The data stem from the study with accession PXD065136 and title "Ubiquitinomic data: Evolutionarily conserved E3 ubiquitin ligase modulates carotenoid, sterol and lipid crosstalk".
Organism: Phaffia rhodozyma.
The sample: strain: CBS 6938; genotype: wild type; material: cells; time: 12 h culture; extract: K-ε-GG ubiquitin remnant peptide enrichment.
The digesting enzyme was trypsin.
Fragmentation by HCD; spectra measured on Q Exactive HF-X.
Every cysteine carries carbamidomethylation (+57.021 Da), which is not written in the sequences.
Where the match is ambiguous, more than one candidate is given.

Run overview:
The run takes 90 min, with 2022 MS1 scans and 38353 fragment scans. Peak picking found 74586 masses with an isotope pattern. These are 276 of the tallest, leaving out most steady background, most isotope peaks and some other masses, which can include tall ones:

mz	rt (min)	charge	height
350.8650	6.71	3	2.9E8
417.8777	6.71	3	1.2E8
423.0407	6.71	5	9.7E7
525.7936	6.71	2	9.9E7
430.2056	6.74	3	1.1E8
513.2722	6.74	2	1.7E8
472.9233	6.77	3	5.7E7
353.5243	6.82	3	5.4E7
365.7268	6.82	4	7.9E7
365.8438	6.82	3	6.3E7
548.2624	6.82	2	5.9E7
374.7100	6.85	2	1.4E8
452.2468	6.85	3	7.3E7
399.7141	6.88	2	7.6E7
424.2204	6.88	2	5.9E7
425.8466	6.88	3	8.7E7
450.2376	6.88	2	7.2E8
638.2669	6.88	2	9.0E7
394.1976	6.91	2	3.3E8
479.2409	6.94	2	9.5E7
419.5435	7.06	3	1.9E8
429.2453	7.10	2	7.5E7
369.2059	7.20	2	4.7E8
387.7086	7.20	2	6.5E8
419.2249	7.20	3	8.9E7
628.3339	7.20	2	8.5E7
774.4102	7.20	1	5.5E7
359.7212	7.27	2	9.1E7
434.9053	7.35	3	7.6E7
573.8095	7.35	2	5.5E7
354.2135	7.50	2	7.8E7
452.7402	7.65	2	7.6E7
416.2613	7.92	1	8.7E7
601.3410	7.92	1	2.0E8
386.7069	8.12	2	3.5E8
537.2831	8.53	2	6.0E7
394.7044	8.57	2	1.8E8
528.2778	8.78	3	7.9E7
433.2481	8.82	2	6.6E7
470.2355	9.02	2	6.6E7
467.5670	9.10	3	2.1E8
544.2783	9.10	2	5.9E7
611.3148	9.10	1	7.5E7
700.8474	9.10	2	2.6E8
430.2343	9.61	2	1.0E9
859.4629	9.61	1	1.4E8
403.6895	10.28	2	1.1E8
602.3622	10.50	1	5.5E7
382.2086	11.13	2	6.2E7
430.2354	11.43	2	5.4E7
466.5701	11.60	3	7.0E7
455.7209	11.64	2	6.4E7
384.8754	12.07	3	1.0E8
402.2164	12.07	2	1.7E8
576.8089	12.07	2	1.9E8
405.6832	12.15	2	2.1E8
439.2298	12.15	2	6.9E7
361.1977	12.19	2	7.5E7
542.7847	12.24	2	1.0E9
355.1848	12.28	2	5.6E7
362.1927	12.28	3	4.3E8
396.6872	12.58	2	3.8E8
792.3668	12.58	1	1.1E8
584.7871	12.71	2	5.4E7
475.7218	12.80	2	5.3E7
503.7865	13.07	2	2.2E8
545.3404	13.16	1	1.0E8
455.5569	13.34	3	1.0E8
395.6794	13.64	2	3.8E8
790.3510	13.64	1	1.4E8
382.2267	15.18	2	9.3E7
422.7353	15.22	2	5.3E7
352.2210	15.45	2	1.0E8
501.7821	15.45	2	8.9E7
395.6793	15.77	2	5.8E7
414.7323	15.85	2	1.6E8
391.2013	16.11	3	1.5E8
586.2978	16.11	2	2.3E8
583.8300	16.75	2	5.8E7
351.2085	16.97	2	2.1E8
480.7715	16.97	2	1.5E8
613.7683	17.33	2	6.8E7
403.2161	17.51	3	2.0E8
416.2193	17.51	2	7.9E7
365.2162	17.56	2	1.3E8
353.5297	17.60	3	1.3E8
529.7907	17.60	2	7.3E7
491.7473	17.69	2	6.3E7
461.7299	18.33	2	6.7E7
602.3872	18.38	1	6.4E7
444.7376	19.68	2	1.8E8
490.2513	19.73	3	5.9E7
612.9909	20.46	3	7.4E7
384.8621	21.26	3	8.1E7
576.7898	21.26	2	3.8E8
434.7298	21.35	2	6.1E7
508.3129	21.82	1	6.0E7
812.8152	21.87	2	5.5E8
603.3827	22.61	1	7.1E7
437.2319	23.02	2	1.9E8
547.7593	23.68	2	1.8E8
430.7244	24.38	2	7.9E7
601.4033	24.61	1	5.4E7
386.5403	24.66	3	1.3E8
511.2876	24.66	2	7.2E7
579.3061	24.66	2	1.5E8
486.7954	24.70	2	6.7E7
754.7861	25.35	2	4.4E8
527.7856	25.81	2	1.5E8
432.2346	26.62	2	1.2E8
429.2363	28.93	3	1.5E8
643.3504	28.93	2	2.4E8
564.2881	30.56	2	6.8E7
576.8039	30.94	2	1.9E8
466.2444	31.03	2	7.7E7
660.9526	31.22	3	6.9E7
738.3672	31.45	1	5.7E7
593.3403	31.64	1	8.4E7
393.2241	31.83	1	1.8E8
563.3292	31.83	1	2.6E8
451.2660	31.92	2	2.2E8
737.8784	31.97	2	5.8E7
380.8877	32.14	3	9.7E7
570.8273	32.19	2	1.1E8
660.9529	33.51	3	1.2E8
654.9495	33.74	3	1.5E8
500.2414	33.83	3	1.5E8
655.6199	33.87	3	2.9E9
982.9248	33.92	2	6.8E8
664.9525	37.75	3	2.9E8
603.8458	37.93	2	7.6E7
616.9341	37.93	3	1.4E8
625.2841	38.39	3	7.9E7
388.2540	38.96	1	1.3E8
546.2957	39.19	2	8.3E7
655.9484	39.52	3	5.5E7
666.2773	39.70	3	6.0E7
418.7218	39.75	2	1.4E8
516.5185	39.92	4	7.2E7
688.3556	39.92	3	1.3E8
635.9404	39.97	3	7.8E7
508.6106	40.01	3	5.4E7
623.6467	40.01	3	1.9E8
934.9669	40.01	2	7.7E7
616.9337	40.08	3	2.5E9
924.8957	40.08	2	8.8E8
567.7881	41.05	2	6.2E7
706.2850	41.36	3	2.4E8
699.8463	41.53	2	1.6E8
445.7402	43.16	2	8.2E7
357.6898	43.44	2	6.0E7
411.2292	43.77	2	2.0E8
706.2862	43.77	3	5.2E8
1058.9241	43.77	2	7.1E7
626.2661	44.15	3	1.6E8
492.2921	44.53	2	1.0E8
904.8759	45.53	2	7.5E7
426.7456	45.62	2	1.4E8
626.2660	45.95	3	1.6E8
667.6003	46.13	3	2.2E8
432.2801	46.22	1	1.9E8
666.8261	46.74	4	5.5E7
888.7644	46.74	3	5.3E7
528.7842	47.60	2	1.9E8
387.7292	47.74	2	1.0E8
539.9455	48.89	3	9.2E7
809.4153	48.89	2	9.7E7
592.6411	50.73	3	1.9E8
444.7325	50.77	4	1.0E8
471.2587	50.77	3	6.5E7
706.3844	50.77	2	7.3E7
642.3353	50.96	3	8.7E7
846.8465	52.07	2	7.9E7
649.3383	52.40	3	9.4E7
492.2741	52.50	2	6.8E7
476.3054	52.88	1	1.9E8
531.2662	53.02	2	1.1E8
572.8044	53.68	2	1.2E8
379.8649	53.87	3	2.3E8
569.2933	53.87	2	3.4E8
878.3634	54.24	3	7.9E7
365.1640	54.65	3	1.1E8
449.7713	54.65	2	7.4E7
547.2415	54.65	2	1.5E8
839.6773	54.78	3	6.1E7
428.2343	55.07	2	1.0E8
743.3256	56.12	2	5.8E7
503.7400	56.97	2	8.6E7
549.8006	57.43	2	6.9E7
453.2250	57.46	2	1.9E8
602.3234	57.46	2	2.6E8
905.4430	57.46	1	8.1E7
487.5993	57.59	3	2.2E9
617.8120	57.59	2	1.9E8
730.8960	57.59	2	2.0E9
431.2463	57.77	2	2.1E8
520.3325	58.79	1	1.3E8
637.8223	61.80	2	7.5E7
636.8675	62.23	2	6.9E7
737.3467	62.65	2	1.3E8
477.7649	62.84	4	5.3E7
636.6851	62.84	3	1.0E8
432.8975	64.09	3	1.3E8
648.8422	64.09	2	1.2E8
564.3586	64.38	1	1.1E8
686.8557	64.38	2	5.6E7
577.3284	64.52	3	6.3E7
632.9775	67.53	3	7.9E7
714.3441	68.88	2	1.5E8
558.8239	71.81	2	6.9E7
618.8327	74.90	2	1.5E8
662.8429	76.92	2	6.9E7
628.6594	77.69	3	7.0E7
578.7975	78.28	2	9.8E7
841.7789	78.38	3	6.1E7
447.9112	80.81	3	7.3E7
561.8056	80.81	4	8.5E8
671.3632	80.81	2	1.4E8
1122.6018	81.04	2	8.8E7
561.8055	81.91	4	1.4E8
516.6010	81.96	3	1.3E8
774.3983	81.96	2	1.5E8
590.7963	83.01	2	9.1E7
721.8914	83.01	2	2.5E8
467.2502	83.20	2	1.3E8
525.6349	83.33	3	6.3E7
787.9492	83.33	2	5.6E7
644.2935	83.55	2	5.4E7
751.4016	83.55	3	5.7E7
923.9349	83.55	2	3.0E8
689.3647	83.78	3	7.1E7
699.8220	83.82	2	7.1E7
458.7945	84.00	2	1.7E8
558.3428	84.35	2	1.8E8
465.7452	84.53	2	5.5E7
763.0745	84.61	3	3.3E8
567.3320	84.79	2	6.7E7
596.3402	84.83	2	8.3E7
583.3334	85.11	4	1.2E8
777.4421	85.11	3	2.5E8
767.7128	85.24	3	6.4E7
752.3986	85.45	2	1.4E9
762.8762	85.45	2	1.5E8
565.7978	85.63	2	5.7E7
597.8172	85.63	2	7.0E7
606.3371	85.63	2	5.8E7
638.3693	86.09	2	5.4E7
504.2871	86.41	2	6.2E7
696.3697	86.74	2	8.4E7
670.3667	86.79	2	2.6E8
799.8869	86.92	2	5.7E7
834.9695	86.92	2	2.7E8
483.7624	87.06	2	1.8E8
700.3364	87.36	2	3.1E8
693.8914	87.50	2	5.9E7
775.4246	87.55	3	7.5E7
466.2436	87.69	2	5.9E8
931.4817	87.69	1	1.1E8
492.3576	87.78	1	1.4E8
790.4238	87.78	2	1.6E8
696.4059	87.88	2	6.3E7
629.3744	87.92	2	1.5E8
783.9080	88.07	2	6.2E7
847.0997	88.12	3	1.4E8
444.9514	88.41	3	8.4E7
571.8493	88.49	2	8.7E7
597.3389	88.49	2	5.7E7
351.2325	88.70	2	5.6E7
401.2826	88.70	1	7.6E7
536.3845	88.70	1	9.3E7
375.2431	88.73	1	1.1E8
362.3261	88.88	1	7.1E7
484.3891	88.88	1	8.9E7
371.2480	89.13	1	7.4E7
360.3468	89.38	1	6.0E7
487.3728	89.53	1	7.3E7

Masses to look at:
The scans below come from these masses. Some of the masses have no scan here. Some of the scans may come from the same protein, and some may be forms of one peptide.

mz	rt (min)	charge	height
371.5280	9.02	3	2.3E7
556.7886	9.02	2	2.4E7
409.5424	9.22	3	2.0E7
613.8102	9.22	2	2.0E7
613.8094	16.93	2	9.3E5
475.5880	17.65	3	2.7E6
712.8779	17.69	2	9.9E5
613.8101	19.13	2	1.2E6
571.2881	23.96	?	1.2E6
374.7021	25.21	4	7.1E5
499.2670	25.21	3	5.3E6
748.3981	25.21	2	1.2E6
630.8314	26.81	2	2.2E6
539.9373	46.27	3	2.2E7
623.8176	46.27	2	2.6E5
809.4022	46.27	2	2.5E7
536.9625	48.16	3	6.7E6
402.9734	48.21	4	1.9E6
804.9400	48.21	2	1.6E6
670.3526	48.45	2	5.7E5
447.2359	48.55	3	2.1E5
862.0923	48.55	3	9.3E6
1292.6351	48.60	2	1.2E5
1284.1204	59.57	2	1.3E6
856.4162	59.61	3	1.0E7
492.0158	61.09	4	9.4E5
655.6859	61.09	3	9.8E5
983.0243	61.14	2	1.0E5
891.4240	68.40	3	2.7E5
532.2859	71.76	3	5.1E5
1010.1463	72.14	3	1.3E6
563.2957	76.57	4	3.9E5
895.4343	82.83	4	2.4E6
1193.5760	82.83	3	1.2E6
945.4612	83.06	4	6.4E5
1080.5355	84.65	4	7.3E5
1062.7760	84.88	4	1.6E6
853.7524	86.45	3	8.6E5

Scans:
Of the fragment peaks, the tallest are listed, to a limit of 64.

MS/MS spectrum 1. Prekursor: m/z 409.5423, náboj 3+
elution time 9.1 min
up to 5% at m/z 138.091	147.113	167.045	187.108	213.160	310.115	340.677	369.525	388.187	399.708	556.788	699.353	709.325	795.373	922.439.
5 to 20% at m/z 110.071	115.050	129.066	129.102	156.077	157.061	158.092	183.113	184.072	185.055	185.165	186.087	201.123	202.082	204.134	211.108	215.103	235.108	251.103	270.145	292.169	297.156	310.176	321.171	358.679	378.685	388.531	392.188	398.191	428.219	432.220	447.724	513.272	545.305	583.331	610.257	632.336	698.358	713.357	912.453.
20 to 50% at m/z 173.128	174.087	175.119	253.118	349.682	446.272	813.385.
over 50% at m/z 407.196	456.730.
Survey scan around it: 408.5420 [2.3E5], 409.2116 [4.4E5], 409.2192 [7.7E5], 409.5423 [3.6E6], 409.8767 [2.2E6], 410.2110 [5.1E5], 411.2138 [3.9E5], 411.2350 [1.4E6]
Top hit: NTVVDDHK(gg)GK
Estimated confidence: 0.99
Source protein: Uncharacterized conserved protein (A0A0F7SU80, Phaffia rhodozyma)
Labelled peaks: y1 at 147.113, y2 at 204.134, y3 at 446.272, y4 at 583.331, y4++ at 292.169, y5 at 698.358, y5++ at 349.682, y6 at 813.385, y6++ at 407.196, y7 at 912.453, y7++ at 456.730, y9++ at 556.788, y1-H2O at 129.102, y2-NH3 at 187.108, y5-H2O++ at 340.677, y6-H2O at 795.373, y6-H2O++ at 398.191, y7-H2O++ at 447.724, b3-H2O at 297.156, internal TV-CO at 173.128, internal TV-H2O at 183.113, internal TV at 201.123, internal VD at 215.103, internal DDHK(gg) at 610.257, imm(H) at 110.071

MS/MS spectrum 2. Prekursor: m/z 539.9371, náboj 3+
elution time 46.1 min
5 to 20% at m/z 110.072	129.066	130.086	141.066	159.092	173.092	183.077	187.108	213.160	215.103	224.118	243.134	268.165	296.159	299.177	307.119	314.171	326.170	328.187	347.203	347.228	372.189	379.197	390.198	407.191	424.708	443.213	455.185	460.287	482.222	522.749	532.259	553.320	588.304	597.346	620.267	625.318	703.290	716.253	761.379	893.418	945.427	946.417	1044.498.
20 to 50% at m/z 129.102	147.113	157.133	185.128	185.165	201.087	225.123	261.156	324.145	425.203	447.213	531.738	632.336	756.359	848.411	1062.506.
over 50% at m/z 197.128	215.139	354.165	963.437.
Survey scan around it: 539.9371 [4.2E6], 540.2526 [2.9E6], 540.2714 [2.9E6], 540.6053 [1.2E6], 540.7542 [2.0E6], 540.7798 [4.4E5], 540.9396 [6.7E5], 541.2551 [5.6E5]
Top hit: ELEAIVDSEK(gg)ENK
Estimated confidence: 0.99
Source protein: Uncharacterized conserved protein (A0A0F7SU80, Phaffia rhodozyma)
Labelled peaks: y1 at 147.113, y2 at 261.156, y3 at 390.198, y4 at 632.336, y5 at 761.379, y6 at 848.411, y6++ at 424.708, y7 at 963.437, y7++ at 482.222, y8 at 1062.506, y9++ at 588.304, b2 at 243.134, b4 at 443.213, y1-H2O at 129.102, y1-NH3 at 130.086, y3-H2O at 372.189, y7-H2O at 945.427, y7-NH3 at 946.417, y8-H2O at 1044.498, y8-H2O++ at 522.749, b2-H2O at 225.123, b3-H2O at 354.165, b4-H2O at 425.203, a2 at 215.139, internal AI-CO at 157.133, internal EA-CO at 173.092, internal EA-H2O at 183.077, internal AI at 185.128, internal IV-CO at 185.165, internal VD-CO at 187.108, internal EA at 201.087, internal IV at 213.160, internal VD at 215.103, internal LEA-H2O at 296.159, internal LEA at 314.171, internal IVD at 328.187
Further peaks fit a co-eluting peptide: WHMYDTVK/2 at m/z 540.25, with b2 at 324.145, y3 at 347.228, b3 at 455.185, y5 at 625.318, y6 at 756.359, y7 at 893.418

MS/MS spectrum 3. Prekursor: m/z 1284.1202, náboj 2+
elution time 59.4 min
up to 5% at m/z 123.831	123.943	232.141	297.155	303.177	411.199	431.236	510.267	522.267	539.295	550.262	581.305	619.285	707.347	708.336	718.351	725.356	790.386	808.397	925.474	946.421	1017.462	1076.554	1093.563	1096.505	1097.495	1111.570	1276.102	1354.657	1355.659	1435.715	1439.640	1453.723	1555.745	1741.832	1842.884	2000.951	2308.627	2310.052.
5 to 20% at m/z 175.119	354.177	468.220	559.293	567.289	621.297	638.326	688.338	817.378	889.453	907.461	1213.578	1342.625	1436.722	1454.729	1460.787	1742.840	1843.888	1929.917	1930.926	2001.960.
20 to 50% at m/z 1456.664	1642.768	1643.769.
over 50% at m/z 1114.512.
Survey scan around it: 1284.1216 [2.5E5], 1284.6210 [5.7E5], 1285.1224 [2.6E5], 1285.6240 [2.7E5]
Top hit: (pyro)-QK(gg)NVASTVSVNEVPAEEEQQQR
Estimated confidence: 0.99
Source protein: Uncharacterized conserved protein (A0A0F7SU80, Phaffia rhodozyma)
Labelled peaks: y1 at 175.119, y2 at 303.177, y3 at 431.236, y4 at 559.293, y5 at 688.338, y6 at 817.378, y7 at 946.421, y8 at 1017.462, y9 at 1114.512, y10 at 1213.578, y11 at 1342.625, y12 at 1456.664, y13 at 1555.745, y14 at 1642.768, y15 at 1741.832, y16 at 1842.884, y17 at 1929.917, y18 at 2000.951, b2 at 354.177, b3 at 468.220, b4 at 567.289, b5 at 638.326, b6 at 725.356, b8 at 925.474, b10 at 1111.570, b12 at 1354.657, b13 at 1453.723, y9-H2O at 1096.505, y12-NH3 at 1439.640, b4-NH3 at 550.262, b5-NH3 at 621.297, b6-H2O at 707.347, b6-NH3 at 708.336, b7-H2O at 808.397, b8-H2O at 907.461, b10-H2O at 1093.563, b13-H2O at 1435.715, a4 at 539.295, b12 13C at 1355.659, b13 13C at 1454.729, y14 13C at 1643.769, y15 13C at 1742.840, y16 13C at 1843.888, y17 13C at 1930.926, y18 13C at 2001.960

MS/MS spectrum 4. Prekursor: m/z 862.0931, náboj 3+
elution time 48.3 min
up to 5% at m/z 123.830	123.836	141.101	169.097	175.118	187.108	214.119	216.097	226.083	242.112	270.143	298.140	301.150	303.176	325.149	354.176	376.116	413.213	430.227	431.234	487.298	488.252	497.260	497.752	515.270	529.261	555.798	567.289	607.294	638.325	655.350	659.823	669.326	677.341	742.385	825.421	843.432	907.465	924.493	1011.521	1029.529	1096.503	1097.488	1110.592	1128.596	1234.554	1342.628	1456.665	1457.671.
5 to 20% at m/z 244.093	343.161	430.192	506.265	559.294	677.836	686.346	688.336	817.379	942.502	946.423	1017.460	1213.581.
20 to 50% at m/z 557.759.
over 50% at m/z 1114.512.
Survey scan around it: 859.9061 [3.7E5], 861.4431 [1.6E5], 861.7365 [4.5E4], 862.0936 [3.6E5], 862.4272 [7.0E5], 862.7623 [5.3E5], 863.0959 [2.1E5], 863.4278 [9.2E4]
Relative to scan 3, the neutral mass is about 17.03 Da heavier. Shared peaks include that scan's y5, y6, y7, y8, y9, y10, y11 and y12. Moved by the same mass: that scan's b5 to 655.350, b6 to 742.385, b8 to 942.502, b10 to 1128.596.
Top hit: QK(gg)NVASTVSVNEVPAEEEQQQR
Estimated confidence: 0.99
Source protein: Uncharacterized conserved protein (A0A0F7SU80, Phaffia rhodozyma)
Labelled peaks: y1 at 175.118, y2 at 303.176, y3 at 431.234, y4 at 559.294, y5 at 688.336, y6 at 817.379, y7 at 946.423, y8 at 1017.460, y9 at 1114.512, y9++ at 557.759, y10 at 1213.581, y10++ at 607.294, y11 at 1342.628, y12 at 1456.665, b5 at 655.350, b6 at 742.385, b7 at 843.432, b8 at 942.502, b9 at 1029.529, b9++ at 515.270, b10 at 1128.596, b12++ at 686.346, y9-H2O at 1096.503, y9-NH3 at 1097.488, b2-NH3 at 354.176, b4-NH3 at 567.289, b5-NH3 at 638.325, b7-H2O at 825.421, b7-H2O++ at 413.213, b8-H2O at 924.493, b9-H2O at 1011.521, b9-H2O++ at 506.265, b10-H2O at 1110.592, b10-H2O++ at 555.798, b12-H2O++ at 677.341, b12-NH3++ at 677.836, internal PA-CO at 141.101, internal PA at 169.097, internal VS at 187.108, internal NV at 214.119, internal NE-CO at 216.097, internal NE-H2O at 226.083, internal NE at 244.093, internal PAE at 298.140, internal SVN at 301.150, internal VNE-H2O at 325.149, internal VNE at 343.161, internal SVNE at 430.192, y12 13C at 1457.671

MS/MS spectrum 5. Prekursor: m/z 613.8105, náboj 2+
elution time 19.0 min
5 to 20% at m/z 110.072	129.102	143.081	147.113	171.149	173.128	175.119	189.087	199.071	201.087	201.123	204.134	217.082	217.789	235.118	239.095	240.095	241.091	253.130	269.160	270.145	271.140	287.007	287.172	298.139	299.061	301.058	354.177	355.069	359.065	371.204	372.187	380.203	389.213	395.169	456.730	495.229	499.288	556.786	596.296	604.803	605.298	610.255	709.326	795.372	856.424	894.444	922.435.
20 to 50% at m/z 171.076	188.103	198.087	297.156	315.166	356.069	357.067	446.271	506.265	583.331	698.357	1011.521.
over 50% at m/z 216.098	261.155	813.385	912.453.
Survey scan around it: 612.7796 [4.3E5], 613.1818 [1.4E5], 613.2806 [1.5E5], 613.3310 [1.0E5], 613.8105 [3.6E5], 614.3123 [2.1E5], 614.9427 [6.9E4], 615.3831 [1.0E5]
Same neutral mass as scan 1, in a different charge state, but 10 min later. Recurring here: scan 1's y2, y3, y4, y5, y6, y7, y7++ and y9++.
Top hit: NTVVDDHK(gg)GK
Estimated confidence: 0.95
Source protein: Uncharacterized conserved protein (A0A0F7SU80, Phaffia rhodozyma)
Labelled peaks: y1 at 147.113, y2 at 204.134, y3 at 446.271, y4 at 583.331, y5 at 698.357, y6 at 813.385, y7 at 912.453, y7++ at 456.730, y8 at 1011.521, y8++ at 506.265, y9++ at 556.786, b2 at 216.098, b3 at 315.166, y1-H2O at 129.102, y6-H2O at 795.372, y7-H2O at 894.444, b2-H2O at 198.087, b2-NH3 at 199.071, b3-H2O at 297.156, b3-NH3 at 298.139, a2 at 188.103, a3 at 287.172, precursor-H2O++ at 604.803, precursor-NH3++ at 605.298, internal TV-CO at 173.128, internal TV at 201.123, internal HK(gg) at 380.203, internal DHK(gg) at 495.229, internal DDHK(gg) at 610.255, imm(H) at 110.072

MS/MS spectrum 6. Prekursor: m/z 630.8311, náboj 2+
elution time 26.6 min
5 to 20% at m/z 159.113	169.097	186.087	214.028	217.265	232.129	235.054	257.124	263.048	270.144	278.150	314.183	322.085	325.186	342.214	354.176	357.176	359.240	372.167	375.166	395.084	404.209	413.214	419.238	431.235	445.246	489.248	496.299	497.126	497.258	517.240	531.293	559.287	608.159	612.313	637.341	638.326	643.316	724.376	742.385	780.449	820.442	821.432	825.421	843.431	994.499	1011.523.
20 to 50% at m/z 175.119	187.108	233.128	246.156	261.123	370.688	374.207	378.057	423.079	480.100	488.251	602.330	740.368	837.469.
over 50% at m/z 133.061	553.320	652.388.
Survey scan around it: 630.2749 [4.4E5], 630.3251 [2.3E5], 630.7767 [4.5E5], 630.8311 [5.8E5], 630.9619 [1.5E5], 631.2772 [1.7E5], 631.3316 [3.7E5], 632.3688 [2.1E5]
Against scan 4, this peptide measures about 1323.61 Da lighter. Shared peaks include scan 4's b6 and b7. Moved by the same mass: scan 4's y12 to 133.061 (y1 here).
Top hit: QK(gg)NVASTVSVN
Estimated confidence: 0.85
Also possible: anything else [0.15]
Source protein: Uncharacterized conserved protein (A0A0F7SU80, Phaffia rhodozyma)
Labelled peaks: y1 at 133.061, y2 at 232.129, b6 at 742.385, b7 at 843.431, b2-NH3 at 354.176, b5-H2O at 637.341, b5-NH3 at 638.326, b6-H2O at 724.376, b7-H2O at 825.421, b7-H2O++ at 413.214, b9-H2O at 1011.523

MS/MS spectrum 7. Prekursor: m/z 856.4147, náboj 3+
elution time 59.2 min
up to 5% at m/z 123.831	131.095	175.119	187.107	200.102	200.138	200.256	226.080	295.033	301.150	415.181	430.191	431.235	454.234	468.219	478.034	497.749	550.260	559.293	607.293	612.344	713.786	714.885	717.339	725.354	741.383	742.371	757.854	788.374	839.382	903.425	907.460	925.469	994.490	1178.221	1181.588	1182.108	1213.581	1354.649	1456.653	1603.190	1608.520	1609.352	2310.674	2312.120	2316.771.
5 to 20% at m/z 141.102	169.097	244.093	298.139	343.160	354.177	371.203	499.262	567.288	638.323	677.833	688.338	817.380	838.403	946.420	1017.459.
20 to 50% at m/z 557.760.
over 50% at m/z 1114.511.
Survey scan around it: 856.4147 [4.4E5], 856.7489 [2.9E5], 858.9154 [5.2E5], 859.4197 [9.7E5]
Same neutral mass as scan 3, at another charge and at about the same time. Shared peaks include that scan's y4, y5, y6, y7, y8, y9, y10 and y12.
Top hit: (pyro)-QK(gg)NVASTVSVNEVPAEEEQQQR
Estimated confidence: 0.99
Source protein: Uncharacterized conserved protein (A0A0F7SU80, Phaffia rhodozyma)
Labelled peaks: y1 at 175.119, y3 at 431.235, y4 at 559.293, y5 at 688.338, y6 at 817.380, y7 at 946.420, y8 at 1017.459, y9 at 1114.511, y9++ at 557.760, y10 at 1213.581, y10++ at 607.293, y12 at 1456.653, b2 at 354.177, b3 at 468.219, b4 at 567.288, b5 at 638.323, b6 at 725.354, b8 at 925.469, b12 at 1354.649, b12++ at 677.833, b4-NH3 at 550.260, b8-H2O at 907.460, b8-H2O++ at 454.234, b9-H2O at 994.490, b9-H2O++ at 497.749, internal PA-CO at 141.102, internal PA at 169.097, internal VS at 187.107, internal NE-H2O at 226.080, internal NE at 244.093, internal PAE at 298.139, internal SVN at 301.150, internal VNE at 343.160, internal SVNE at 430.191

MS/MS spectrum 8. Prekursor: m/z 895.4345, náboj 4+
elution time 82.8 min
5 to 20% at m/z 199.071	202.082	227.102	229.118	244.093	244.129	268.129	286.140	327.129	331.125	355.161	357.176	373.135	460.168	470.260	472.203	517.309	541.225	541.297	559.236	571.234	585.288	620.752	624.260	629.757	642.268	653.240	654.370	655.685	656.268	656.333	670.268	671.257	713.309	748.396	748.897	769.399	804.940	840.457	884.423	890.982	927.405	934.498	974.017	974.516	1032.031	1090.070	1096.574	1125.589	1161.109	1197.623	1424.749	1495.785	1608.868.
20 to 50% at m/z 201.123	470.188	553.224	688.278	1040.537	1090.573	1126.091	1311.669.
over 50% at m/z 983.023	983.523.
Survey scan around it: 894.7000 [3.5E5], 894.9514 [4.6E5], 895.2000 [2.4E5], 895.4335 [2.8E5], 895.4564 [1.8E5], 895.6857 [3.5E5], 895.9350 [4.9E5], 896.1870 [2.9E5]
Top hit: EVSNEEPEQDTAAVDPSTALALNTIVDDHK(gg)QK
Estimated confidence: 0.90
Also possible: EVSNEEPEQDTAAVDPSTALALNTIVDDHKQK(gg) [0.05]
Source protein: Uncharacterized conserved protein (A0A0F7SU80, Phaffia rhodozyma)
Labelled peaks (top candidate): y3 at 517.309, y4 at 654.370, y5 at 769.399, y6 at 884.423, y8 at 1096.574, y9 at 1197.623, y10 at 1311.669, y10++ at 656.333, y11 at 1424.749, y12 at 1495.785, y12++ at 748.396, y13 at 1608.868, y13++ at 804.940, y14++ at 840.457, y15++ at 890.982, y16++ at 934.498, y17++ at 983.023, y17+++ at 655.685, y18++ at 1040.537, y19++ at 1090.070, y20++ at 1125.589, y21++ at 1161.109, b2 at 229.118, b5 at 559.236, b6 at 688.278, y17-H2O++ at 974.017, y17-NH3++ at 974.516, y18-NH3++ at 1032.031, b5-H2O at 541.225, b6-H2O at 670.268, b6-NH3 at 671.257, a2 at 201.123, internal SN at 202.082, internal EP at 227.102, internal NE at 244.093, internal TAA at 244.129, internal AVD at 286.140, internal SNE at 331.125, internal PEQ at 355.161, internal AAVD at 357.176, internal NEE at 373.135, internal SNEE at 460.168, internal NEEP at 470.188, internal PSTAL at 470.260, internal PSTALA at 541.297, internal PEQDT at 571.234, internal PEQDTA at 642.268, y12++ 13C at 748.897, y17++ 13C at 983.523, y19++ 13C at 1090.573, y20++ 13C at 1126.091

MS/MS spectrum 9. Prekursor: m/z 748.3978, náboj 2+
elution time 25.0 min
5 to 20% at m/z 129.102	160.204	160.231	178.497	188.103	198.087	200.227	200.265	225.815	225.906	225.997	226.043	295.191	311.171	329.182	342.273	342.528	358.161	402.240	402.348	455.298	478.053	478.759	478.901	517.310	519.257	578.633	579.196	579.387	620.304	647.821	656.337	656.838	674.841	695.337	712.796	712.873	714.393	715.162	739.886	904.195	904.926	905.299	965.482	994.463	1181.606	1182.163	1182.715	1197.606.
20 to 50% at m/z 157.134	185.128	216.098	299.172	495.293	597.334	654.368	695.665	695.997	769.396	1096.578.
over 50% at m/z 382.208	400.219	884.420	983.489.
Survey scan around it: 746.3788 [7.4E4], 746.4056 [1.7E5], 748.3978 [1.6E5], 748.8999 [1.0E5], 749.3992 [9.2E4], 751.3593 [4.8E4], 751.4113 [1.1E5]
Relative to scan 8, the neutral mass is about 2082.93 Da lighter. Shared peaks include scan 8's y3, y4, y5, y6, y8 and y10++.
Top hit: ALNTIVDDHK(gg)QK
Estimated confidence: 0.95
Source protein: Uncharacterized conserved protein (A0A0F7SU80, Phaffia rhodozyma)
Labelled peaks: y3 at 517.310, y4 at 654.368, y5 at 769.396, y6 at 884.420, y7 at 983.489, y8 at 1096.578, y10++ at 656.337, y11++ at 712.873, b2 at 185.128, b3 at 299.172, b4 at 400.219, y1-H2O at 129.102, y7-H2O at 965.482, y10-NH3++ at 647.821, b4-H2O at 382.208, b5-H2O at 495.293, a2 at 157.134, precursor-NH3++ at 739.886, internal NT-CO at 188.103, internal NT-H2O at 198.087, internal NT at 216.098, internal LNT-H2O at 311.171, internal LNT at 329.182, y10++ 13C at 656.838

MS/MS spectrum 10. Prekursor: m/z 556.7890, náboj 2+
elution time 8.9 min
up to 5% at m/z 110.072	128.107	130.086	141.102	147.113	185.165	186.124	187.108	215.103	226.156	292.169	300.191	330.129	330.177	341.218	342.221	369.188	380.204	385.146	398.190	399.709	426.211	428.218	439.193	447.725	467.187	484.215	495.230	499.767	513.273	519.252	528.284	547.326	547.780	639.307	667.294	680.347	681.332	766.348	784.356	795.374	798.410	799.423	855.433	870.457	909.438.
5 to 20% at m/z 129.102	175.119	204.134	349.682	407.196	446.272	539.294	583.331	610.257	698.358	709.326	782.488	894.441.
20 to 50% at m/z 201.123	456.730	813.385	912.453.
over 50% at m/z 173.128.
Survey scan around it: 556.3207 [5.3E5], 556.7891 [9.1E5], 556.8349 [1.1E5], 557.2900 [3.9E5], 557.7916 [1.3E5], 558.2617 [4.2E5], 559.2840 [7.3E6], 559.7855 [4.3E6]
Against scan 1, this peptide measures about 114.04 Da lighter. Recurring here: scan 1's y4, y4++, y5, y5++, y6, y6++, y7 and y7++.
Top hit: TVVDDHK(gg)GK
Estimated confidence: 0.99
Source protein: Uncharacterized conserved protein (A0A0F7SU80, Phaffia rhodozyma)
Labelled peaks: y1 at 147.113, y2 at 204.134, y3 at 446.272, y4 at 583.331, y4++ at 292.169, y5 at 698.358, y5++ at 349.682, y6 at 813.385, y6++ at 407.196, y7 at 912.453, y7++ at 456.730, b2 at 201.123, b3 at 300.191, b7 at 909.438, y1-H2O at 129.102, y1-NH3 at 130.086, y2-H2O at 186.124, y2-NH3 at 187.108, y5-H2O at 680.347, y5-NH3 at 681.332, y6-H2O at 795.374, y6-H2O++ at 398.190, y7-H2O at 894.441, y7-H2O++ at 447.725, a2 at 173.128, precursor-H2O++ at 547.780, internal VD at 215.103, internal VDD at 330.129, internal HK(gg) at 380.204, internal VDDH at 467.187, internal DHK(gg) at 495.230, internal DDHK(gg) at 610.257, imm(H) at 110.072

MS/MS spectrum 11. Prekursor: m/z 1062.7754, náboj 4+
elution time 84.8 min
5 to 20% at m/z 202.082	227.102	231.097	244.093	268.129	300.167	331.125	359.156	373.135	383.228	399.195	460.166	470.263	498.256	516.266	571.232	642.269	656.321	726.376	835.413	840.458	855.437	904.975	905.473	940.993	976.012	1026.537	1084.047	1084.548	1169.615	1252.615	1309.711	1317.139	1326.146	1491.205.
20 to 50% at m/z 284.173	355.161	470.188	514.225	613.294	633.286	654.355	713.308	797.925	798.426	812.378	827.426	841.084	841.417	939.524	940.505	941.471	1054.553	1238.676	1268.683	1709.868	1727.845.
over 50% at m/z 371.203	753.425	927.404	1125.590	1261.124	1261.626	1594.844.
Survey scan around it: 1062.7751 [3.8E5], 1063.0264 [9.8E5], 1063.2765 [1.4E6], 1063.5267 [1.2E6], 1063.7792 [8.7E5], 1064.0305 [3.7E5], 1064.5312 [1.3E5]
Top hit: GK(gg)APSVVSVTEVSNEEPEQDTAAVDPSTALALNTIVDDHK
Estimated confidence: 0.99
Source protein: Uncharacterized conserved protein (A0A0F7SU80, Phaffia rhodozyma)
Labelled peaks: y2 at 284.173, y3 at 399.195, y4 at 514.225, y5 at 613.294, y6 at 726.376, y7 at 827.426, y8 at 941.471, y9 at 1054.553, y10 at 1125.590, y11 at 1238.676, y12 at 1309.711, y15 at 1594.844, y15++ at 797.925, y16 at 1709.868, y16++ at 855.437, y17++ at 904.975, y19++ at 976.012, y20++ at 1026.537, y21++ at 1084.047, y24++ at 1261.124, y24+++ at 841.084, b2 at 300.167, b3 at 371.203, b6 at 654.355, b7 at 753.425, b8 at 840.458, b9 at 939.524, b9++ at 470.263, b11 at 1169.615, b12 at 1268.683, b16 at 1727.845, y24-NH3++ at 1252.615, y25-NH3++ at 1317.139, internal SN at 202.082, internal EP at 227.102, internal TE at 231.097, internal NE at 244.093, internal SNE at 331.125, internal PEQ at 355.161, internal DTAA at 359.156, internal NEE at 373.135, internal PSVV at 383.228, internal SNEE at 460.166, internal NEEP at 470.188, internal PEQDT at 571.232, internal PEQDTA at 642.269, y15++ 13C at 798.426, y24+++ 13C at 841.417, y17++ 13C at 905.473, y21++ 13C at 1084.548, y24++ 13C at 1261.626

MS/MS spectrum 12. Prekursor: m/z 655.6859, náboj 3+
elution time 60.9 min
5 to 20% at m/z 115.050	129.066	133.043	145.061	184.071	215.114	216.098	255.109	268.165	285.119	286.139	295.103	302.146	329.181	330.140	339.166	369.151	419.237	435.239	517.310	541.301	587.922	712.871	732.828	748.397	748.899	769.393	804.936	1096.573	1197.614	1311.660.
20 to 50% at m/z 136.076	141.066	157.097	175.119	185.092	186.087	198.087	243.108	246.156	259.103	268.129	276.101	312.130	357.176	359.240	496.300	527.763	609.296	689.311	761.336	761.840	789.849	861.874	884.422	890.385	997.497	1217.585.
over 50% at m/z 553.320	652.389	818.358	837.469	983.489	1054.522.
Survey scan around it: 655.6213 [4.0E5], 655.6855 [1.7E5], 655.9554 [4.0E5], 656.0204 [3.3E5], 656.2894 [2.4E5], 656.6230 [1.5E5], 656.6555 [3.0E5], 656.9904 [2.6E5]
Against scan 9, this peptide measures about 469.25 Da heavier. Shared peaks include that scan's y3, y5, y6, y7, y8 and y11++.
Top hit: PSTALALNTIVDDHK(gg)QK
Estimated confidence: 0.98
Source protein: Uncharacterized conserved protein (A0A0F7SU80, Phaffia rhodozyma)
Labelled peaks: y3 at 517.310, y5 at 769.393, y6 at 884.422, y7 at 983.489, y8 at 1096.573, y9 at 1197.614, y11++ at 712.871, y12++ at 748.397, y13++ at 804.936, b2 at 185.092, b3 at 286.139, b4 at 357.176, b6 at 541.301, b3-H2O at 268.129, b4-H2O at 339.166, a2 at 157.097, a4 at 329.181, y12++ 13C at 748.899

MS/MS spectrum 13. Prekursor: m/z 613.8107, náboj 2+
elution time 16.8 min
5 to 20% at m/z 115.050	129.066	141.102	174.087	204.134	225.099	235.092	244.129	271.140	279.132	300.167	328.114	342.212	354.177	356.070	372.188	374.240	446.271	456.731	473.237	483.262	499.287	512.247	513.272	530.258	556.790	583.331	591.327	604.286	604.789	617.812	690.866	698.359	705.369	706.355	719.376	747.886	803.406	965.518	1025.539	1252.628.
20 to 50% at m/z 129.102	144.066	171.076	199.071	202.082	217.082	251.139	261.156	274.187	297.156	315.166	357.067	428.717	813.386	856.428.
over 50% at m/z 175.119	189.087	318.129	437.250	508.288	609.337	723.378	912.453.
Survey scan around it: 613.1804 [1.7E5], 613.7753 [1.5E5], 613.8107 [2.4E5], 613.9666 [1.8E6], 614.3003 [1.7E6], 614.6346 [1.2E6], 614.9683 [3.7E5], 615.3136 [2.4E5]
The same precursor as scan 5, but 2 min earlier. A modification may sit on another residue here, which would move the fragments between the two sites. Shared peaks include that scan's b3, y3, y4, y5, y6, y7, y7++ and y9++.
Top hit: NTVVDDHKGK(gg)
Estimated confidence: 0.75
Also possible: NTVVDDHK(gg)GK [0.25]
Source protein: Uncharacterized conserved protein (A0A0F7SU80, Phaffia rhodozyma)
Labelled peaks (top candidate): y1 at 261.156, y3 at 446.271, y4 at 583.331, y5 at 698.359, y6 at 813.386, y7 at 912.453, y7++ at 456.731, y9++ at 556.790, b3 at 315.166, y1-NH3 at 244.129, y2-H2O at 300.167, b2-NH3 at 199.071, b3-H2O at 297.156

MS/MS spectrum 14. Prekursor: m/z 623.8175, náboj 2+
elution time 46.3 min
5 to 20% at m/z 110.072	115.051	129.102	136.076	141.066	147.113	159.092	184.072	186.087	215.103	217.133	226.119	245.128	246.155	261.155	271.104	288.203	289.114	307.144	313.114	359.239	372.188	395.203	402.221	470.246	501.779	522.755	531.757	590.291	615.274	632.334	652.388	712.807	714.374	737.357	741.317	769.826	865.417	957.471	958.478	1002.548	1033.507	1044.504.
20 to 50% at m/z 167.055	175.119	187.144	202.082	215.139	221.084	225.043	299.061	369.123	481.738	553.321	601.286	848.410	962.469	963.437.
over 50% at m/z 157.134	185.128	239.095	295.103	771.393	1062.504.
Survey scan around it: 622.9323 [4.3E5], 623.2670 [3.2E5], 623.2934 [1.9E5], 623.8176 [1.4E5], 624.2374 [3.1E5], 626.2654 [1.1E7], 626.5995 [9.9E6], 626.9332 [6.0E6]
Against scan 2, the neutral mass is about 371.17 Da lighter. The two peak together, so the shorter may have broken off the longer in the ion source. Shared peaks include that scan's y1, y2, y4, y6, y7 and y8.
Top hit: AIVDSEK(gg)ENK
Estimated confidence: 0.99
Source protein: Uncharacterized conserved protein (A0A0F7SU80, Phaffia rhodozyma)
Labelled peaks: y1 at 147.113, y2 at 261.155, y4 at 632.334, y6 at 848.410, y7 at 963.437, y8 at 1062.504, y8++ at 531.757, b2 at 185.128, y1-H2O at 129.102, y3-H2O at 372.188, y8-H2O at 1044.504, y8-H2O++ at 522.755, a2 at 157.134, internal EK(gg)EN at 615.274

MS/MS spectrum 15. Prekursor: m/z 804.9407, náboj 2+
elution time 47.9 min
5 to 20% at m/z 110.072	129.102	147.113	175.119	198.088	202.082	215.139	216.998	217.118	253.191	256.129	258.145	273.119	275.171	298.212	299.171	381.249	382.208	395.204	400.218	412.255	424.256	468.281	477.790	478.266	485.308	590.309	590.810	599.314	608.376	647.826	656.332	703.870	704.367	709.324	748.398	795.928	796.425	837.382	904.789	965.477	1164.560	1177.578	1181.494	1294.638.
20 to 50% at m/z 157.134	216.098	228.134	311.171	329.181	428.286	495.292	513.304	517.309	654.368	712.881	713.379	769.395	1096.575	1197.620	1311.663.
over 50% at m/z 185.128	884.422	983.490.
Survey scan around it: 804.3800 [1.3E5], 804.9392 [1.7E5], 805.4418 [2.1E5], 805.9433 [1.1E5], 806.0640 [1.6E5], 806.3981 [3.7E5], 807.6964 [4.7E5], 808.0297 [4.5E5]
Relative to scan 9, the neutral mass is about 113.09 Da heavier. Recurring here: that scan's y3, y4, y5, y6, y7, y8, y10++ and y11++. Shifted by that mass: that scan's b2 to 298.212 (b3 here), b3 to 412.255 (b4 here), b4 to 513.304 (b5 here).
Top hit: LALNTIVDDHK(gg)QK
Estimated confidence: 0.99
Source protein: Uncharacterized conserved protein (A0A0F7SU80, Phaffia rhodozyma)
Labelled peaks: y1 at 147.113, y2 at 275.171, y3 at 517.309, y4 at 654.368, y5 at 769.395, y6 at 884.422, y7 at 983.490, y8 at 1096.575, y9 at 1197.620, y9++ at 599.314, y10 at 1311.663, y10++ at 656.332, y11++ at 712.881, y12++ at 748.398, b2 at 185.128, b3 at 298.212, b4 at 412.255, b5 at 513.304, y1-H2O at 129.102, y2-NH3 at 258.145, y7-H2O at 965.477, y9-H2O++ at 590.309, y10-NH3 at 1294.638, y10-NH3++ at 647.826, y11-H2O++ at 703.870, y11-NH3++ at 704.367, b5-H2O at 495.292, b6-H2O at 608.376, a2 at 157.134, a5 at 485.308, precursor-H2O++ at 795.928, precursor-NH3++ at 796.425, internal NT-H2O at 198.088, internal TI at 215.139, internal NT at 216.098, internal LN at 228.134, internal ALN at 299.171, internal LNT-H2O at 311.171, internal LNT at 329.181, internal ALNT at 400.218, imm(H) at 110.072, y9-H2O++ 13C at 590.810, y11++ 13C at 713.379

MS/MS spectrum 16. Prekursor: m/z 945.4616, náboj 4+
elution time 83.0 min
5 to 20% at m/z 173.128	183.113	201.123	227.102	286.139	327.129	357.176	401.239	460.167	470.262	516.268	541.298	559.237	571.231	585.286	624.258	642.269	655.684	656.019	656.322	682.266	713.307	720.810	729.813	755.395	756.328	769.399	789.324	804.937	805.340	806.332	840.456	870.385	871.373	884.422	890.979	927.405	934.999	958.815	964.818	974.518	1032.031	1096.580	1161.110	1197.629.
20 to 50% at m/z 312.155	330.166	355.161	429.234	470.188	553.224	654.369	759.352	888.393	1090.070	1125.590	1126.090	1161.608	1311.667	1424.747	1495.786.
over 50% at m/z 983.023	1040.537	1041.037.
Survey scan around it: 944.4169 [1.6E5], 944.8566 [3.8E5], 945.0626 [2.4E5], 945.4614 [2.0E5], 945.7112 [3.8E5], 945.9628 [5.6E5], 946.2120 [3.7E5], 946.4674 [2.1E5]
Relative to scan 8, this peptide measures about 200.11 Da heavier. Recurring here: that scan's y14++, y15++, y17++, y17+++, y18++, y19++, y20++ and y21++. Moved by the same mass: scan 8's b2 to 429.234 (b4 here), b5 to 759.352 (b7 here), b6 to 888.393 (b8 here).
Top hit: VTEVSNEEPEQDTAAVDPSTALALNTIVDDHK(gg)QK
Estimated confidence: 0.99
Source protein: Uncharacterized conserved protein (A0A0F7SU80, Phaffia rhodozyma)
Labelled peaks: y4 at 654.369, y5 at 769.399, y6 at 884.422, y8 at 1096.580, y9 at 1197.629, y10 at 1311.667, y11 at 1424.747, y12 at 1495.786, y13++ at 804.937, y14++ at 840.456, y15++ at 890.979, y17++ at 983.023, y17+++ at 655.684, y18++ at 1040.537, y19++ at 1090.070, y20++ at 1125.590, y21++ at 1161.110, b2 at 201.123, b3 at 330.166, b4 at 429.234, b5 at 516.268, b7 at 759.352, b8 at 888.393, y17-NH3++ at 974.518, y18-NH3++ at 1032.031, b2-H2O at 183.113, b3-H2O at 312.155, b8-H2O at 870.385, b8-NH3 at 871.373, a2 at 173.128, a4 at 401.239, internal EP at 227.102, internal AVD at 286.139, internal PEQ at 355.161, internal AAVD at 357.176, internal SNEE at 460.167, internal NEEP at 470.188, internal PSTAL at 470.262, internal PSTALA at 541.298, internal PEQDT at 571.231, internal PEQDTA at 642.269, y17+++ 13C at 656.019, y18++ 13C at 1041.037, y20++ 13C at 1126.090, y21++ 13C at 1161.608

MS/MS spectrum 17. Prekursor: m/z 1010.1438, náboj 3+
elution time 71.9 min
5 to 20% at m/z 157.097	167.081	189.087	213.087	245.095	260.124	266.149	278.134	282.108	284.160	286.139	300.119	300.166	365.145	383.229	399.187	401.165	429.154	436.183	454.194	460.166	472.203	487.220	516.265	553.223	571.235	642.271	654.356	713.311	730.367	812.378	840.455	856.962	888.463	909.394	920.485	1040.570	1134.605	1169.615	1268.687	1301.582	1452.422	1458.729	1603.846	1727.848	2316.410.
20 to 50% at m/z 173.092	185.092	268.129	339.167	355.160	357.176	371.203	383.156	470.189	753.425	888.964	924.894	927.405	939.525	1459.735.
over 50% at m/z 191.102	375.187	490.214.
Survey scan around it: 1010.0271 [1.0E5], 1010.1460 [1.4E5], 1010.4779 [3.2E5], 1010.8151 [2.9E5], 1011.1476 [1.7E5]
Against scan 11, this peptide measures about 1219.66 Da lighter. Shared peaks include that scan's b3, b6, b7, b8, b9, b11, b12 and b16. Moved by the same mass: scan 11's y15 to 375.187 (y4 here), y16 to 490.214 (y5 here).
Top hit: GK(gg)APSVVSVTEVSNEEPEQDTAAVDPSTA
Estimated confidence: 0.99
Source protein: Uncharacterized conserved protein (A0A0F7SU80, Phaffia rhodozyma)
Labelled peaks: y2 at 191.102, y3 at 278.134, y4 at 375.187, y5 at 490.214, y13 at 1301.582, b2 at 300.166, b3 at 371.203, b6 at 654.356, b7 at 753.425, b8 at 840.455, b9 at 939.525, b10 at 1040.570, b11 at 1169.615, b12 at 1268.687, b16 at 1727.848, y2-H2O at 173.092, y3-H2O at 260.124, y4-H2O at 357.176, y5-H2O at 472.203, internal PS-CO at 157.097, internal PS-H2O at 167.081, internal PS at 185.092, internal ST at 189.087, internal DP at 213.087, internal PSV-H2O at 266.149, internal DPS-H2O at 282.108, internal PSV at 284.160, internal AVD at 286.139, internal DPS at 300.119, internal PEQ at 355.160, internal PSVV at 383.229, internal VDPS at 399.187, internal DPST at 401.165, internal SNEE at 460.166, internal NEEP at 470.189, internal PEQDT at 571.235, internal PEQDTA at 642.271

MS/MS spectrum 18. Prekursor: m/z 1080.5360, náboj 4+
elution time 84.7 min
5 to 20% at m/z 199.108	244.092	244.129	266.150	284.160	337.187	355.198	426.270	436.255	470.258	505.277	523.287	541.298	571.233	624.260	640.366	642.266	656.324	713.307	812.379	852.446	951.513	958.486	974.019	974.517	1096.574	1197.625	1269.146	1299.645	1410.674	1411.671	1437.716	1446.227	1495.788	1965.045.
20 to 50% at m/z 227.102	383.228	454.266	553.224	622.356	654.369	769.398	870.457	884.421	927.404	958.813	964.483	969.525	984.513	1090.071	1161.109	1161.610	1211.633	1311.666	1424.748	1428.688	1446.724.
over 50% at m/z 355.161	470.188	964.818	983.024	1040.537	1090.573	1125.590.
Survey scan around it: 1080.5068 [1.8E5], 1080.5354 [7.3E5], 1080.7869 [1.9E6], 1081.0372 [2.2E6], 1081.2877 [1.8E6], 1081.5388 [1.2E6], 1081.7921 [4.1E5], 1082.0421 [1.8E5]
Compared with scan 16, the neutral mass is about 540.30 Da heavier. The peaks in common include scan 16's y10, y11, y12, y17++, y18++, y19++, y20++ and y21++. Moved by the same mass: that scan's b3 to 870.457 (b9 here), b4 to 969.525 (b10 here), b7 to 1299.645 (b13 here), b8 to 1428.688 (b14 here).
Top hit: APSVVSVTEVSNEEPEQDTAAVDPSTALALNTIVDDHK(gg)QK
Estimated confidence: 0.98
Source protein: Uncharacterized conserved protein (A0A0F7SU80, Phaffia rhodozyma)
Labelled peaks: y4 at 654.369, y5 at 769.398, y6 at 884.421, y8 at 1096.574, y9 at 1197.625, y10 at 1311.666, y11 at 1424.748, y12 at 1495.788, y17 at 1965.045, y17++ at 983.024, y18++ at 1040.537, y19++ at 1090.071, y20++ at 1125.590, y21++ at 1161.109, y22++ at 1211.633, y23++ at 1269.146, y26++ at 1446.227, y26+++ at 964.483, b4 at 355.198, b5 at 454.266, b6 at 541.298, b7 at 640.366, b9 at 870.457, b10 at 969.525, b13 at 1299.645, b14 at 1428.688, y17-H2O++ at 974.019, y17-NH3++ at 974.517, y26-NH3++ at 1437.716, b4-H2O at 337.187, b5-H2O at 436.255, b6-H2O at 523.287, b7-H2O at 622.356, b9-H2O at 852.446, b10-H2O at 951.513, b14-H2O at 1410.674, b14-NH3 at 1411.671, a5 at 426.270, internal EP-CO at 199.108, internal EP at 227.102, internal NE at 244.092, internal TAA at 244.129, internal PSV-H2O at 266.150, internal PSV at 284.160, internal PEQ at 355.161, internal PSVV at 383.228, internal NEEP at 470.188, internal PSVVS at 470.258, internal PEQDT at 571.233, y26+++ 13C at 964.818, y19++ 13C at 1090.573, y21++ 13C at 1161.610, y26++ 13C at 1446.724

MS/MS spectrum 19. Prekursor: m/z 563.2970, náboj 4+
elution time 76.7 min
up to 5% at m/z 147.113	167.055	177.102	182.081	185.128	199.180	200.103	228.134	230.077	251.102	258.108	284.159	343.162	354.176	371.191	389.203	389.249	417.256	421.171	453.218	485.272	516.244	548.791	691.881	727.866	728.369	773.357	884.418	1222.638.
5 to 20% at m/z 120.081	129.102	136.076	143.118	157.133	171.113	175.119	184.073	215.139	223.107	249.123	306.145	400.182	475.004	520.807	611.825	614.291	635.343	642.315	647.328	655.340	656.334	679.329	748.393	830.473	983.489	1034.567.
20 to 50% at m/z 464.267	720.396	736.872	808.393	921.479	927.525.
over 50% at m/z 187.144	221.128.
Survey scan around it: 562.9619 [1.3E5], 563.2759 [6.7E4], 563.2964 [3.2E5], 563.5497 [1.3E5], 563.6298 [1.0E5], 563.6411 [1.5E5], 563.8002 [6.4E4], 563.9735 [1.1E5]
Compared with scan 12, this peptide measures about 285.12 Da heavier. The peaks in common include that scan's y6, y7 and y12++.
Top hit: AVDPSTALALNTIVDDHK(gg)QK
Estimated confidence: 0.90
Source protein: Uncharacterized conserved protein (A0A0F7SU80, Phaffia rhodozyma)
Labelled peaks: y1 at 147.113, y6 at 884.418, y7 at 983.489, y8++ at 548.791, y10++ at 656.334, y12++ at 748.393, b2 at 171.113, b7 at 642.315, y1-H2O at 129.102, y10-H2O++ at 647.328, a2 at 143.118

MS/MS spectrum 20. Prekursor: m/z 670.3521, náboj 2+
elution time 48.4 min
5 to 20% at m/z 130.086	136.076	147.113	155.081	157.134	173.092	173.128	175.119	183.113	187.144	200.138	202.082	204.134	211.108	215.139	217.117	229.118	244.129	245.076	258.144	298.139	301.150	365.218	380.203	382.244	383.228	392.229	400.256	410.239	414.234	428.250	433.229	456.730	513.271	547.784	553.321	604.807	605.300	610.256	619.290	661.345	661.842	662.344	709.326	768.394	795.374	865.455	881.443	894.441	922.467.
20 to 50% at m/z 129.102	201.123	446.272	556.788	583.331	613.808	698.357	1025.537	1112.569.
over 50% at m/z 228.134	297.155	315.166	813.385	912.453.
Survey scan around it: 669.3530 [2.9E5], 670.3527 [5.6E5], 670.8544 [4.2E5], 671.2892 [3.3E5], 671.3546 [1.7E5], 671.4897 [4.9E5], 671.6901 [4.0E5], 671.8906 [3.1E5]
Against scan 5, the neutral mass is about 113.08 Da heavier. Recurring here: that scan's y2, y3, y4, y5, y6, y7, y7++ and y9++. Moved by the same mass: scan 5's b3 to 428.250 (b4 here).
Top hit: LNTVVDDHK(gg)GK
Estimated confidence: 0.99
Source protein: Uncharacterized conserved protein (A0A0F7SU80, Phaffia rhodozyma)
Labelled peaks: y1 at 147.113, y2 at 204.134, y3 at 446.272, y4 at 583.331, y5 at 698.357, y6 at 813.385, y7 at 912.453, y7++ at 456.730, y9 at 1112.569, y9++ at 556.788, y10++ at 613.808, b2 at 228.134, b4 at 428.250, y1-H2O at 129.102, y1-NH3 at 130.086, y6-H2O at 795.374, y9-H2O++ at 547.784, y10-H2O++ at 604.807, y10-NH3++ at 605.300, b2-NH3 at 211.108, b4-H2O at 410.239, a2 at 200.138, a4 at 400.256, precursor-H2O++ at 661.345, precursor-NH3++ at 661.842, internal TV-CO at 173.128, internal TV-H2O at 183.113, internal TV at 201.123, internal NTV-H2O at 297.155, internal NTV at 315.166, internal HK(gg) at 380.203, internal NTVV at 414.234, internal DDHK(gg) at 610.256, precursor-NH3++ 13C at 662.344

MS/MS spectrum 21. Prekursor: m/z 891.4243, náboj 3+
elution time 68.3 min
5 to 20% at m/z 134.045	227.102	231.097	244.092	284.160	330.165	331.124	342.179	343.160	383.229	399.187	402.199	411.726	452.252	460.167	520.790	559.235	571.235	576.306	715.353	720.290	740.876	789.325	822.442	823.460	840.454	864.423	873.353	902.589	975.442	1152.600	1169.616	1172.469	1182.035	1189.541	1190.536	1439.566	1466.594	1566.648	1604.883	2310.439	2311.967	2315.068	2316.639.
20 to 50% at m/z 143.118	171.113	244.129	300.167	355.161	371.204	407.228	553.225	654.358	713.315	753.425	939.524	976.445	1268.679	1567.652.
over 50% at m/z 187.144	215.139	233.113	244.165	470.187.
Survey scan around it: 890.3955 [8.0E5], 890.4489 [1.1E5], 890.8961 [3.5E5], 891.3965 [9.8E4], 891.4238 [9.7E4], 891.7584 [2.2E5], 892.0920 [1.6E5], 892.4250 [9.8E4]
Relative to scan 17, the neutral mass is about 356.16 Da lighter. Recurring here: that scan's b2, b3, b6, b7, b8, b9, b11 and b12.
Top hit: GK(gg)APSVVSVTEVSNEEPEQDTAAVD
Estimated confidence: 0.99
Source protein: Uncharacterized conserved protein (A0A0F7SU80, Phaffia rhodozyma)
Labelled peaks: y1 at 134.045, y2 at 233.113, b2 at 300.167, b3 at 371.204, b6 at 654.358, b7 at 753.425, b8 at 840.454, b9 at 939.524, b10++ at 520.790, b11 at 1169.616, b12 at 1268.679, b16++ at 864.423, b8-H2O at 822.442, b8-H2O++ at 411.726, b11-NH3 at 1152.600, b11-H2O++ at 576.306, internal TAA at 244.129, internal PSV at 284.160, internal VTE at 330.165, internal SNE at 331.124, internal PEQ at 355.161, internal PSVV at 383.229, internal SNEE at 460.167, internal NEEP at 470.187, internal PEQDT at 571.235

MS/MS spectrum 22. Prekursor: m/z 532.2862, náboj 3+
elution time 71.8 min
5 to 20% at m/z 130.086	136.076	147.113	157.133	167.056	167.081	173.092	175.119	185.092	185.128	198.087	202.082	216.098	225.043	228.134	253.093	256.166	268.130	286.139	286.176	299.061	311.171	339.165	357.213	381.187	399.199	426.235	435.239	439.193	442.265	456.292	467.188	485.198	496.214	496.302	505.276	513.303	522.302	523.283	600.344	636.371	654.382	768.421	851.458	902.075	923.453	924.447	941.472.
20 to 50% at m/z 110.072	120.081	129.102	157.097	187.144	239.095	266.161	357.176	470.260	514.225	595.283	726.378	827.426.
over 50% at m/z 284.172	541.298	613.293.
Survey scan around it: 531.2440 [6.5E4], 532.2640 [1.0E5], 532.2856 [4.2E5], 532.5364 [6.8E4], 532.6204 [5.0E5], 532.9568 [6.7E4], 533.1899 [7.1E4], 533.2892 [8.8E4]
Compared with scan 12, this peptide measures about 370.20 Da lighter. Shared peaks include that scan's b2, b3, b4 and b6. Moved by the same mass: scan 12's y3 to 147.113 (y1 here), y5 to 399.199 (y3 here), y6 to 514.225 (y4 here), y7 to 613.293 (y5 here), y8 to 726.378 (y6 here).
Top hit: PSTALALNTIVDDHK
Estimated confidence: 0.99
Source protein: Uncharacterized conserved protein (A0A0F7SU80, Phaffia rhodozyma)
Labelled peaks: y1 at 147.113, y2 at 284.172, y3 at 399.199, y4 at 514.225, y5 at 613.293, y6 at 726.378, y7 at 827.426, y8 at 941.472, b2 at 185.092, b3 at 286.139, b4 at 357.176, b5 at 470.260, b6 at 541.298, b7 at 654.382, b8 at 768.421, y1-H2O at 129.102, y1-NH3 at 130.086, y2-H2O at 266.161, y3-H2O at 381.187, y4-H2O at 496.214, y5-H2O at 595.283, y8-H2O at 923.453, y8-NH3 at 924.447, b2-H2O at 167.081, b3-H2O at 268.130, b4-H2O at 339.165, b6-H2O at 523.283, b7-H2O at 636.371, b9-H2O at 851.458, a2 at 157.097, a5 at 442.265, a6 at 513.303, internal AL-CO at 157.133, internal TA at 173.092, internal AL at 185.128, internal NT-H2O at 198.087, internal NT at 216.098, internal LN at 228.134, internal DH at 253.093, internal ALA at 256.166, internal TAL at 286.176, internal TALA at 357.213, internal VDDH at 467.188, imm(H) at 110.072

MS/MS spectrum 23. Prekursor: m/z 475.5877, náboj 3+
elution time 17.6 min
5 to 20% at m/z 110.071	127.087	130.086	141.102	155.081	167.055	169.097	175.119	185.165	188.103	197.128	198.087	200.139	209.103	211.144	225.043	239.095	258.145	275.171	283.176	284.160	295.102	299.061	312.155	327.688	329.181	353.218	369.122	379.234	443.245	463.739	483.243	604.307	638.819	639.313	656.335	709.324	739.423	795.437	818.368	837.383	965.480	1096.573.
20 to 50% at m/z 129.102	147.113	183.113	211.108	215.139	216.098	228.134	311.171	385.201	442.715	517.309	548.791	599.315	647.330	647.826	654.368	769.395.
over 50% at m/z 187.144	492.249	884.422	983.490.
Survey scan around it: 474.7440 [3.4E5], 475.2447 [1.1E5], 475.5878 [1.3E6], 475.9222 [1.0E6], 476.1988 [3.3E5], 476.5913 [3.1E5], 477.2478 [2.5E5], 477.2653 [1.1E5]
Against scan 9, the neutral mass is about 71.04 Da lighter. Shared peaks include that scan's y3, y4, y5, y6, y7, y8 and y10++. Shifted by that mass: that scan's b3 to 228.134 (b2 here), b4 to 329.181 (b3 here).
Top hit: LNTIVDDHK(gg)QK
Estimated confidence: 0.99
Source protein: Uncharacterized conserved protein (A0A0F7SU80, Phaffia rhodozyma)
Labelled peaks: y1 at 147.113, y2 at 275.171, y3 at 517.309, y4 at 654.368, y4++ at 327.688, y5 at 769.395, y5++ at 385.201, y6 at 884.422, y6++ at 442.715, y7 at 983.490, y7++ at 492.249, y8 at 1096.573, y8++ at 548.791, y9++ at 599.315, y10++ at 656.335, b2 at 228.134, b3 at 329.181, y1-H2O at 129.102, y1-NH3 at 130.086, y2-NH3 at 258.145, y7-H2O at 965.480, y7-H2O++ at 483.243, y10-H2O++ at 647.330, y10-NH3++ at 647.826, b2-NH3 at 211.108, b3-H2O at 311.171, b3-NH3 at 312.155, a2 at 200.139, internal TI-CO at 187.144, internal NT-CO at 188.103, internal TI-H2O at 197.128, internal NT-H2O at 198.087, internal TI at 215.139, internal NT at 216.098, imm(H) at 110.071

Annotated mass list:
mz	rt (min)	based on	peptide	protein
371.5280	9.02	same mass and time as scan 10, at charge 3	TVVDDHK(gg)GK	Uncharacterized conserved protein (A0A0F7SU80)
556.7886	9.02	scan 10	TVVDDHK(gg)GK	Uncharacterized conserved protein (A0A0F7SU80)
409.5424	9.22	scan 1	NTVVDDHK(gg)GK	Uncharacterized conserved protein (A0A0F7SU80)
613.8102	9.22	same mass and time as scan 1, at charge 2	NTVVDDHK(gg)GK	Uncharacterized conserved protein (A0A0F7SU80)
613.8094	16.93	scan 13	NTVVDDHKGK(gg) (site uncertain)	Uncharacterized conserved protein (A0A0F7SU80)
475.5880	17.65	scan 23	LNTIVDDHK(gg)QK	Uncharacterized conserved protein (A0A0F7SU80)
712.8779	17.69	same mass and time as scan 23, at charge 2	LNTIVDDHK(gg)QK	Uncharacterized conserved protein (A0A0F7SU80)
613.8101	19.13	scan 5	NTVVDDHK(gg)GK	Uncharacterized conserved protein (A0A0F7SU80)
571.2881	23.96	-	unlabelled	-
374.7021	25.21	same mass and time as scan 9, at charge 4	ALNTIVDDHK(gg)QK	Uncharacterized conserved protein (A0A0F7SU80)
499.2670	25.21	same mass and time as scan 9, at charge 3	ALNTIVDDHK(gg)QK	Uncharacterized conserved protein (A0A0F7SU80)
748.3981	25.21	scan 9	ALNTIVDDHK(gg)QK	Uncharacterized conserved protein (A0A0F7SU80)
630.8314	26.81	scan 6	QK(gg)NVASTVSVN	Uncharacterized conserved protein (A0A0F7SU80)
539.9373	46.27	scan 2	ELEAIVDSEK(gg)ENK	Uncharacterized conserved protein (A0A0F7SU80)
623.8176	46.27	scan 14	AIVDSEK(gg)ENK	Uncharacterized conserved protein (A0A0F7SU80)
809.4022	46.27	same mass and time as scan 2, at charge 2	ELEAIVDSEK(gg)ENK	Uncharacterized conserved protein (A0A0F7SU80)
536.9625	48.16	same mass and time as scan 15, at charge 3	LALNTIVDDHK(gg)QK	Uncharacterized conserved protein (A0A0F7SU80)
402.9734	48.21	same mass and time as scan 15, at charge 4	LALNTIVDDHK(gg)QK	Uncharacterized conserved protein (A0A0F7SU80)
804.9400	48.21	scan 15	LALNTIVDDHK(gg)QK	Uncharacterized conserved protein (A0A0F7SU80)
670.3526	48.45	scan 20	LNTVVDDHK(gg)GK	Uncharacterized conserved protein (A0A0F7SU80)
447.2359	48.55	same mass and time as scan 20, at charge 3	LNTVVDDHK(gg)GK	Uncharacterized conserved protein (A0A0F7SU80)
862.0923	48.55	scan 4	QK(gg)NVASTVSVNEVPAEEEQQQR	Uncharacterized conserved protein (A0A0F7SU80)
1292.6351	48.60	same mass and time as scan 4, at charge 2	QK(gg)NVASTVSVNEVPAEEEQQQR	Uncharacterized conserved protein (A0A0F7SU80)
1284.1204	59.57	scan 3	(pyro)-QK(gg)NVASTVSVNEVPAEEEQQQR	Uncharacterized conserved protein (A0A0F7SU80)
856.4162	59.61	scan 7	(pyro)-QK(gg)NVASTVSVNEVPAEEEQQQR	Uncharacterized conserved protein (A0A0F7SU80)
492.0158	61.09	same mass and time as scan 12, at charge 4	PSTALALNTIVDDHK(gg)QK	Uncharacterized conserved protein (A0A0F7SU80)
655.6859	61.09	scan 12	PSTALALNTIVDDHK(gg)QK	Uncharacterized conserved protein (A0A0F7SU80)
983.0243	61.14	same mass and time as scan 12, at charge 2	PSTALALNTIVDDHK(gg)QK	Uncharacterized conserved protein (A0A0F7SU80)
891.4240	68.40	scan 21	GK(gg)APSVVSVTEVSNEEPEQDTAAVD	Uncharacterized conserved protein (A0A0F7SU80)
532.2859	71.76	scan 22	PSTALALNTIVDDHK	Uncharacterized conserved protein (A0A0F7SU80)
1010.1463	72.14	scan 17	GK(gg)APSVVSVTEVSNEEPEQDTAAVDPSTA	Uncharacterized conserved protein (A0A0F7SU80)
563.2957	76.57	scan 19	AVDPSTALALNTIVDDHK(gg)QK	Uncharacterized conserved protein (A0A0F7SU80)
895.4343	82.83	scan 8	EVSNEEPEQDTAAVDPSTALALNTIVDDHK(gg)QK (site uncertain)	Uncharacterized conserved protein (A0A0F7SU80)
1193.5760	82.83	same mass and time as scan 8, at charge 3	EVSNEEPEQDTAAVDPSTALALNTIVDDHK(gg)QK (site uncertain)	Uncharacterized conserved protein (A0A0F7SU80)
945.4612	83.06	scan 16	VTEVSNEEPEQDTAAVDPSTALALNTIVDDHK(gg)QK	Uncharacterized conserved protein (A0A0F7SU80)
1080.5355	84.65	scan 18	APSVVSVTEVSNEEPEQDTAAVDPSTALALNTIVDDHK(gg)QK	Uncharacterized conserved protein (A0A0F7SU80)
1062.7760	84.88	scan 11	GK(gg)APSVVSVTEVSNEEPEQDTAAVDPSTALALNTIVDDHK	Uncharacterized conserved protein (A0A0F7SU80)
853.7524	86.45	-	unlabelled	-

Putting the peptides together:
- Scans 1, 2, 3, 4, 5, 6, 7, 8, 9, 10, 11, 12, 13, 14, 15, 16, 17, 18, 19, 20, 21, 22 and 23: 19 peptides of Uncharacterized conserved protein (A0A0F7SU80, Phaffia rhodozyma). These scans cover residues 287-357 and 557-569 of its 1109 residues.